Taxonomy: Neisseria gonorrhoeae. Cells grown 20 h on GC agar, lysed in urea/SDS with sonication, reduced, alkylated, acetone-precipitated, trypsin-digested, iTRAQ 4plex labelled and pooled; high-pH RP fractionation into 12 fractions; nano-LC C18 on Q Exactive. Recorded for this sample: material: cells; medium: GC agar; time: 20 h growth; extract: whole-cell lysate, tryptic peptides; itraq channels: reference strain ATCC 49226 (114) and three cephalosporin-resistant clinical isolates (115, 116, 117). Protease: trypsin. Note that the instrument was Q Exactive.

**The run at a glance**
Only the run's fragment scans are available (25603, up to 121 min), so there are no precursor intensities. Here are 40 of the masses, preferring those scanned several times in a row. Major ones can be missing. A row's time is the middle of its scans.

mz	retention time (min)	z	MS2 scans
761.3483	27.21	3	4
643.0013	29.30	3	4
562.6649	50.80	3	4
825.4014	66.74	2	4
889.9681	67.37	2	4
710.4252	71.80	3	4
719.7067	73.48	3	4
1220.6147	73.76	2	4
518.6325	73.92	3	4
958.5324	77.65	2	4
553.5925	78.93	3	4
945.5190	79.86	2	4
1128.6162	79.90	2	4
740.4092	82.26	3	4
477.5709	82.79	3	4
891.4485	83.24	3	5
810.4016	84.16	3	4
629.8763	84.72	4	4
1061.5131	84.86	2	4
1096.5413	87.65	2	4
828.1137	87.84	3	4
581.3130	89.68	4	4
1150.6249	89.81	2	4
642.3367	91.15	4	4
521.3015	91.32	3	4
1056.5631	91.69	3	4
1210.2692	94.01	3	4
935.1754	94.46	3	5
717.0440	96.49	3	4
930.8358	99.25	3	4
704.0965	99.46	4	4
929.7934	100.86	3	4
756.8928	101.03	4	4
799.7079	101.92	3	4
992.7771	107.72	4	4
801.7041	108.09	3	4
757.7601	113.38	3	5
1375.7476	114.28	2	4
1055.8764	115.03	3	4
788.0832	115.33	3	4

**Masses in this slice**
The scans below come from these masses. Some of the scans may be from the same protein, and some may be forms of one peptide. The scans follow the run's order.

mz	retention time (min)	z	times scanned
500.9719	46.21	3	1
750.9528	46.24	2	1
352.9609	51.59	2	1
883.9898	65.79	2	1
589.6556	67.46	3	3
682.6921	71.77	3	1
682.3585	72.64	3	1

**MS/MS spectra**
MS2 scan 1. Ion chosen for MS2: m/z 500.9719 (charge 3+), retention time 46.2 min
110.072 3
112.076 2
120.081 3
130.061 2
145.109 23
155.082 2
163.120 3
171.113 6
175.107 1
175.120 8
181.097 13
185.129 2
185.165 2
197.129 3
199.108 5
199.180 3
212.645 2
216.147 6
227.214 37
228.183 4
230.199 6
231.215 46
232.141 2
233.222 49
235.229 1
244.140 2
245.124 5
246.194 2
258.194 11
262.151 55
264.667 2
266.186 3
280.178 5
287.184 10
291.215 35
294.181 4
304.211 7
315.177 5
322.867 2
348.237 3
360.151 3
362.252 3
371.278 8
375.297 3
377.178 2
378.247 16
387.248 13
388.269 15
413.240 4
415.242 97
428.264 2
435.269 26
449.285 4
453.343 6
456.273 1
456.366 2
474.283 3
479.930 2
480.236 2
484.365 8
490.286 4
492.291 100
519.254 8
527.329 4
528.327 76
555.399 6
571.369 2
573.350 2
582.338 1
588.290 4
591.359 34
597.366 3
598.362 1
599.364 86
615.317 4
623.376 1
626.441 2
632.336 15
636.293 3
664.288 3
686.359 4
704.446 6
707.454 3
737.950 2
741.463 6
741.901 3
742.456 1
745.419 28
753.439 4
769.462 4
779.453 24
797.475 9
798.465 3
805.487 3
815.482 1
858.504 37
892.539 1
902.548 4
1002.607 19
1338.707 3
Rank 1: [+144.1021]-AAQIAPTLVGGSK[+144.1021] 99%
Protein: Cytosine-specific methyltransferase (dcmD, Q9WVZ8)
Assigned peaks:
y1+: 291.215
y2+: 378.247
y3+: 435.269
y4+: 492.291
y5+: 591.359
y6+: 704.446
y7+: 805.487
y8+: 902.548
b1+: 216.147
b2+: 287.184
b3+: 415.242
b4+: 528.327
b5+: 599.364
y4-H2O+: 474.283
y5-H2O+: 573.350
b5-NH3+: 582.338
b7-H2O+: 779.453
b8-H2O+: 892.539
a3+: 387.248
a5+: 571.369
PT-CO internal: 171.113
PT-H2O internal: 181.097
IA internal: 185.129
PT internal: 199.108
cleaved tag: 145.109
Probable second peptide in the scan: [+144.1021]-LLLAADSR/2 at m/z 501.81, with y1+ 175.120, y2+ 262.151, b2+ 371.278, y3+ 377.178, b3+ 484.365, y5+ 519.254, b4+ 555.399, b5+ 626.441, y6+ 632.336, b6+ 741.463, y7+ 745.419

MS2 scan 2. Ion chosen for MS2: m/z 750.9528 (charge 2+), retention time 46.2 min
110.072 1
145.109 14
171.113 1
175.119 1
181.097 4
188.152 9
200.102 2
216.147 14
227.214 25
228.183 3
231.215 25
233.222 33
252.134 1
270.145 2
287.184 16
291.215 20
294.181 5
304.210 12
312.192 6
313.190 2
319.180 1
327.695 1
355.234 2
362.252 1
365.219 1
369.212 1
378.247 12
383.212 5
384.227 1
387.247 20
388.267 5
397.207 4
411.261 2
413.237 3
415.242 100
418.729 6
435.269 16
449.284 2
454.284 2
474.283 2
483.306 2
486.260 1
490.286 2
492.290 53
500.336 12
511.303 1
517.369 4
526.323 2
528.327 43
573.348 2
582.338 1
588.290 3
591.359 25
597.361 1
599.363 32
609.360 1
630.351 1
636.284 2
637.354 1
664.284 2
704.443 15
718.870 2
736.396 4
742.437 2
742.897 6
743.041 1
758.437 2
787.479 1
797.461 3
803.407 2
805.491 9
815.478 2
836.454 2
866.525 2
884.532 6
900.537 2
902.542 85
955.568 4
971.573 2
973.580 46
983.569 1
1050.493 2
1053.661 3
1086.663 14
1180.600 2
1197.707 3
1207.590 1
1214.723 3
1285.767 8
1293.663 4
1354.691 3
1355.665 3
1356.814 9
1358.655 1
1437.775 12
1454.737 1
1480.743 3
Same neutral mass as scan 1, in a different charge state and at about the same time. Shared peaks include scan 1's y1+, y2+, y3+, y4+, y5+, y6+, y7+ and y8+.
Rank 1: [+144.1021]-AAQIAPTLVGGSK[+144.1021] 99%
Protein: Cytosine-specific methyltransferase (dcmD, Q9WVZ8)
Assigned peaks:
y1+: 291.215
y2+: 378.247
y3+: 435.269
y4+: 492.290
y5+: 591.359
y6+: 704.443
y7+: 805.491
y8+: 902.542
y9+: 973.580
y10+: 1086.663
y11+: 1214.723
y12+: 1285.767
b1+: 216.147
b2+: 287.184
b3+: 415.242
b4+: 528.327
b5+: 599.363
b7+: 797.461
y4-H2O+: 474.283
y5-H2O+: 573.348
y7-H2O+: 787.479
y8-H2O+: 884.532
y9-H2O+: 955.568
y11-NH3+: 1197.707
b4-NH3+: 511.303
b5-NH3+: 582.338
a1+: 188.152
a3+: 387.247
parent-NH3++: 742.437
AQ internal: 200.102
APT-H2O internal: 252.134
APT internal: 270.145
PTL-H2O internal: 294.181
PTL internal: 312.192
AQIA internal: 384.227
PTLV internal: 411.261
cleaved tag: 145.109

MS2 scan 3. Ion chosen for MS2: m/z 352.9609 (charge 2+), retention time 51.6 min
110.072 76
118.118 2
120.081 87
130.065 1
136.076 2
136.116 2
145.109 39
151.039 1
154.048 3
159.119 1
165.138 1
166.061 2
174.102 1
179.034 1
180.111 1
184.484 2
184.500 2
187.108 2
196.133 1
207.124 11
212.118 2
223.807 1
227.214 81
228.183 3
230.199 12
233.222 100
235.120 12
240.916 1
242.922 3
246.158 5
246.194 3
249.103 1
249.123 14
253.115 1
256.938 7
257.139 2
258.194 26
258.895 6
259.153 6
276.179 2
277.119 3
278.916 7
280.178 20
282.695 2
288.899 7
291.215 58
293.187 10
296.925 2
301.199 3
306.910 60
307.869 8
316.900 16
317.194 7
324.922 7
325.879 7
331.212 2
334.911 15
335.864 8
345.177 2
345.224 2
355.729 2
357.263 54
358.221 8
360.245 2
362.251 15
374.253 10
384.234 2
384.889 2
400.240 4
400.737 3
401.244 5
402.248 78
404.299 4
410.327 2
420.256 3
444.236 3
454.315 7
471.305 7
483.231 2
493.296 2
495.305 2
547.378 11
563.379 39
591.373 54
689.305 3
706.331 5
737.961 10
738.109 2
Rank 1: no reliable match

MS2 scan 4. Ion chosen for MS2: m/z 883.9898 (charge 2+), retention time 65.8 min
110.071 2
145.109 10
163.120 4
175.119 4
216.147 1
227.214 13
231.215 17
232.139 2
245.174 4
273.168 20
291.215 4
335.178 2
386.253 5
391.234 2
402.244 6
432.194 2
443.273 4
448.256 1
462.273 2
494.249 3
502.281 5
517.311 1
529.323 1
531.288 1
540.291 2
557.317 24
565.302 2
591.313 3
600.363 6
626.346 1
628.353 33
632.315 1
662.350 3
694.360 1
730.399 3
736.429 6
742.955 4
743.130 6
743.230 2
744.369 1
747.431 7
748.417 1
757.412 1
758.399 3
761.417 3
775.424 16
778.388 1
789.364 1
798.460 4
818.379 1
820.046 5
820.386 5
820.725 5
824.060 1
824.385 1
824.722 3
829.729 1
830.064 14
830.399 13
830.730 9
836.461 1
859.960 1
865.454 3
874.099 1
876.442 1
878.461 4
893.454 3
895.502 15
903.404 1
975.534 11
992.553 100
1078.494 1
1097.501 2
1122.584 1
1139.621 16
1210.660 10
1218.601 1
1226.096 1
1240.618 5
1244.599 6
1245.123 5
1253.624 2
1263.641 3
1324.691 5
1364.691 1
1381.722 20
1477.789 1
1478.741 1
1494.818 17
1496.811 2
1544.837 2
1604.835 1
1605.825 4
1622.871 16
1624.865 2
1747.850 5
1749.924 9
Rank 1: [+144.1021]-QIGNAFPPPVAEAVGR 99%
Protein: Cytosine-specific methyltransferase (dcmD, Q9WVZ8)
Assigned peaks:
y1+: 175.119
y2+: 232.139
y4+: 402.244
y5+: 531.288
y9+: 895.502
y9++: 448.256
y10+: 992.553
y11+: 1139.621
y12+: 1210.660
y13+: 1324.691
y14+: 1381.722
y15+: 1494.818
b1+: 273.168
b2+: 386.253
b3+: 443.273
b4+: 557.317
b5+: 628.353
b6+: 775.424
y10-NH3+: 975.534
y14-NH3+: 1364.691
y15-NH3+: 1477.789
b4-NH3+: 540.291
b6-H2O+: 757.412
b6-NH3+: 758.399
a1+: 245.174
a4+: 529.323
a5+: 600.363
a6+: 747.431
PPPV internal: 391.234
PPPVA internal: 462.273
PPVAEA internal: 565.302
PPPVAE internal: 591.313
cleaved tag: 145.109

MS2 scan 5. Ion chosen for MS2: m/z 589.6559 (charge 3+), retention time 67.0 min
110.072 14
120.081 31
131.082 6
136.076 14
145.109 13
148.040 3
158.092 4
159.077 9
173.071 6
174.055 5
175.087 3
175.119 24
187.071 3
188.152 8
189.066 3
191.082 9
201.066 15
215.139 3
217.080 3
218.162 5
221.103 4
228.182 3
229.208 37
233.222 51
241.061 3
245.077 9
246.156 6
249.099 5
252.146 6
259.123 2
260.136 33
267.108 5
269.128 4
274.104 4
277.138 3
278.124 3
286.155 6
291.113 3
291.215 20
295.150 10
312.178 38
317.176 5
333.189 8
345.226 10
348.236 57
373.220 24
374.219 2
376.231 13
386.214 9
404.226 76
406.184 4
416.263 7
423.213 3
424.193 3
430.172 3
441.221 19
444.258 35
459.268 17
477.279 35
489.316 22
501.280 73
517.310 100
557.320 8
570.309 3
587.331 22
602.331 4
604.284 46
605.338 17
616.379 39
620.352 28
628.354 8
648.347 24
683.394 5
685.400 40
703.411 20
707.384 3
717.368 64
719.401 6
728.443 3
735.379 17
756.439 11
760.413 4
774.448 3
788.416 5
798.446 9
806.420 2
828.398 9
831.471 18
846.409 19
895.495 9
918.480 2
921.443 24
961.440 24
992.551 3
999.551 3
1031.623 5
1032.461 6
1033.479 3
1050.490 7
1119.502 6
Same neutral mass as scan 4, at another charge. Shared peaks include that scan's b4+, b5+, y1+, y9+ and y10+.
Rank 1: [+144.1021]-QIGNAFPPPVAEAVGR 90%
Protein: Cytosine-specific methyltransferase (dcmD, Q9WVZ8)
Assigned peaks:
y1+: 175.119
y6+: 602.331
y8+: 798.446
y9+: 895.495
y10+: 992.551
y11++: 570.309
b4+: 557.320
b5+: 628.354
y1-NH3+: 158.092
y7-H2O+: 683.394
imm(F): 120.081
cleaved tag: 145.109
Probable second peptide in the scan: [+144.1021]-DLAGFSADELYEHR/3 at m/z 589.62, with y2+ 312.178, b2+ 373.220, y3+ 441.221, b3+ 444.258, b4+ 501.280, y4+ 604.284, b5+ 648.347, y5+ 717.368, b6+ 735.379, b7+ 806.420, y6+ 846.409, b8+ 921.443, y7+ 961.440, b9+ 1050.490, y9+ 1119.502

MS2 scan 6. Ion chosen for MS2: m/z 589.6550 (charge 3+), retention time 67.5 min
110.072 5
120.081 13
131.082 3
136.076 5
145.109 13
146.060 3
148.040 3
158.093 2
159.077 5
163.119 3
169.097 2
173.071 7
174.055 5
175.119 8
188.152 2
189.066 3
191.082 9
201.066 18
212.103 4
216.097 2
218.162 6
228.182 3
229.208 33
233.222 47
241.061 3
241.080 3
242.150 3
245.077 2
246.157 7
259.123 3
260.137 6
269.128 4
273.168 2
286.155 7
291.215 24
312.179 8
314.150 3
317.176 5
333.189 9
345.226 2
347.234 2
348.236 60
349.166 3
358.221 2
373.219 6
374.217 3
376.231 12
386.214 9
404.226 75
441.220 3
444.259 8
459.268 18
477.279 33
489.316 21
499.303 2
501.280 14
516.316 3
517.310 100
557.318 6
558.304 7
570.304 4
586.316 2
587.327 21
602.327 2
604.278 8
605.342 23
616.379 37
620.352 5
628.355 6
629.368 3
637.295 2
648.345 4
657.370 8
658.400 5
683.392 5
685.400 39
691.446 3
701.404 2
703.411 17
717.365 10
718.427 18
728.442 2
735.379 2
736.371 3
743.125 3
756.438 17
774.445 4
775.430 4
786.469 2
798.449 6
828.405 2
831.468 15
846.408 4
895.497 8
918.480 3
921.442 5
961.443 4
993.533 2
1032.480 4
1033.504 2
Same precursor as scan 5. The peaks in common include that scan's b4+, b5+, y1+, y6+, y8+ and y9+.
Rank 1: [+144.1021]-QIGNAFPPPVAEAVGR 90%
Protein: Cytosine-specific methyltransferase (dcmD, Q9WVZ8)
Assigned peaks:
y1+: 175.119
y6+: 602.327
y7+: 701.404
y8+: 798.449
y9+: 895.497
b1+: 273.168
b4+: 557.318
b5+: 628.355
b6+: 775.430
y1-NH3+: 158.093
y7-H2O+: 683.392
imm(F): 120.081
cleaved tag: 145.109
Probable second peptide in the scan: [+144.1021]-DLAGFSADELYEHR/3 at m/z 589.62, with y2+ 312.179, b2+ 373.219, y3+ 441.220, b3+ 444.259, b4+ 501.280, b5+ 648.345, y5+ 717.365, b6+ 735.379, y6+ 846.408, b8+ 921.442, y7+ 961.443, y8+ 1032.480

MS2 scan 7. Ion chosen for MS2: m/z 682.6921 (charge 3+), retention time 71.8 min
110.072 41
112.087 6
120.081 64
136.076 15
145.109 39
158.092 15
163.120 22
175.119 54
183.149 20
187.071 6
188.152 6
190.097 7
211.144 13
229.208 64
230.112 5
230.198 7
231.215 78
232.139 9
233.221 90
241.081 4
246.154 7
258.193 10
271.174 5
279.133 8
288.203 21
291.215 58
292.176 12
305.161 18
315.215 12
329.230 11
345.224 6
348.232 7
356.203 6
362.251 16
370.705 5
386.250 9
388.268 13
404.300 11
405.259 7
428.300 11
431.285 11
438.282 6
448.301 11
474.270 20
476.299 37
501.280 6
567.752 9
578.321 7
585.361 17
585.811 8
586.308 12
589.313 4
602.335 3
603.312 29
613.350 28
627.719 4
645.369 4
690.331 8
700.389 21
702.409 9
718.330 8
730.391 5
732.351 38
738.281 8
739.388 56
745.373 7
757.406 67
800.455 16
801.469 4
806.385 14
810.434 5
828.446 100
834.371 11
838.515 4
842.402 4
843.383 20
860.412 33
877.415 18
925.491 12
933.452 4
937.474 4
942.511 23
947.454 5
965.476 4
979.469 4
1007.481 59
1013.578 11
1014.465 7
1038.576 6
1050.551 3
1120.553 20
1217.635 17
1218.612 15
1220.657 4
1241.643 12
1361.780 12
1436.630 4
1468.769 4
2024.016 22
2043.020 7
Rank 1: [+144.1021]-LAFHSGAPLFQEEGELR picked at isotope +1 99%
Protein: DNA polymerase III, delta' subunit (ESCNG_20124, A0AB74EPR1)
Assigned peaks:
y1+: 175.119
y2+: 288.203
y4+: 474.270
y5+: 603.312
y6+: 732.351
y7+: 860.412
y8+: 1007.481
y9+: 1120.553
y10+: 1217.635
b1+: 258.193
b2+: 329.230
b3+: 476.299
b4+: 613.350
b5+: 700.389
b6+: 757.406
b7+: 828.446
b8+: 925.491
b9+: 1038.576
y1-NH3+: 158.092
y2-NH3+: 271.174
y7-H2O+: 842.402
y7-NH3+: 843.383
b6-H2O+: 739.388
b7-H2O+: 810.434
b14-NH3++: 806.385
a1+: 230.198
a3+: 448.301
a4+: 585.361
a7+: 800.455
PL-CO internal: 183.149
EG internal: 187.071
PL internal: 211.144
imm(H): 110.072
imm(R-NH3): 112.087
imm(F): 120.081
cleaved tag: 145.109

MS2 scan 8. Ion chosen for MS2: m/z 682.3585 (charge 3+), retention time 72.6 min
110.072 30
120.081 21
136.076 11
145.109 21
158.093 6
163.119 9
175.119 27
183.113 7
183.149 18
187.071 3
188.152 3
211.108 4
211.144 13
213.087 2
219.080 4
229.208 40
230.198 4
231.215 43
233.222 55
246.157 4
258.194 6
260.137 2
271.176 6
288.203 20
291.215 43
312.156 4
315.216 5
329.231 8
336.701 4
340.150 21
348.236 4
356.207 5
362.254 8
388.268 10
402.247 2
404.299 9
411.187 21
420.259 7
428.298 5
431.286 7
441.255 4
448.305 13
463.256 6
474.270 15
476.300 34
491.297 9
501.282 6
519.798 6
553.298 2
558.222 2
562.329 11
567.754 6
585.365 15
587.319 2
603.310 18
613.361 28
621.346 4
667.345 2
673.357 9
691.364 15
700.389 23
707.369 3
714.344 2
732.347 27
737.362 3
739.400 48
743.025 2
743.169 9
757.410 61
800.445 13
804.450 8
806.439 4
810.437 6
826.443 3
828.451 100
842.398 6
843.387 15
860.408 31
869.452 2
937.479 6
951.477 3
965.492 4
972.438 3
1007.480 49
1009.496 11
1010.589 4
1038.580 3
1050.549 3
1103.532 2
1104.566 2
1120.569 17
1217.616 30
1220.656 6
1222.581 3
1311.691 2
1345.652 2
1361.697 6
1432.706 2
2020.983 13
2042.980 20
Rank 1: [+144.1021]-LAFHSGAPLFQEEGELR 99%
Protein: DNA polymerase III, delta' subunit (ESCNG_20124, A0AB74EPR1)
Assigned peaks:
y1+: 175.119
y2+: 288.203
y4+: 474.270
y5+: 603.310
y6+: 732.347
y7+: 860.408
y8+: 1007.480
y9+: 1120.569
y10+: 1217.616
y13+: 1432.706
b1+: 258.194
b2+: 329.231
b3+: 476.300
b4+: 613.361
b5+: 700.389
b6+: 757.410
b7+: 828.451
b8++: 463.256
b9+: 1038.580
b9++: 519.798
y1-NH3+: 158.093
y2-NH3+: 271.176
y6-H2O+: 714.344
y7-H2O+: 842.398
y7-NH3+: 843.387
y9-NH3+: 1103.532
b6-H2O+: 739.400
b7-H2O+: 810.437
a1+: 230.198
a3+: 448.305
a4+: 585.365
a9+: 1010.589
PL-CO internal: 183.149
EG internal: 187.071
PL internal: 211.144
imm(H): 110.072
imm(F): 120.081
cleaved tag: 145.109

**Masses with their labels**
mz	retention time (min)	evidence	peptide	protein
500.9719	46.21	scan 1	[+144.1021]-AAQIAPTLVGGSK[+144.1021]	dcmD
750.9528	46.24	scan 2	[+144.1021]-AAQIAPTLVGGSK[+144.1021]	dcmD
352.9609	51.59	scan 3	unknown	-
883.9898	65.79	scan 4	[+144.1021]-QIGNAFPPPVAEAVGR	dcmD
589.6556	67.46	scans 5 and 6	[+144.1021]-QIGNAFPPPVAEAVGR	dcmD
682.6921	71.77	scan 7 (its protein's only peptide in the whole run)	[+144.1021]-LAFHSGAPLFQEEGELR picked at isotope +1	DNA polymerase III, delta' subunit (A0AB74EPR1) (rests on one peptide)
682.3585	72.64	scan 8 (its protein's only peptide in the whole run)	[+144.1021]-LAFHSGAPLFQEEGELR	DNA polymerase III, delta' subunit (A0AB74EPR1) (rests on one peptide)

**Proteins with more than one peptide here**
- Scans 1, 2, 4, 5 and 6: 2 peptides of Cytosine-specific methyltransferase (dcmD, Q9WVZ8). These scans cover residues 207-219 and 287-302 of its 312 residues.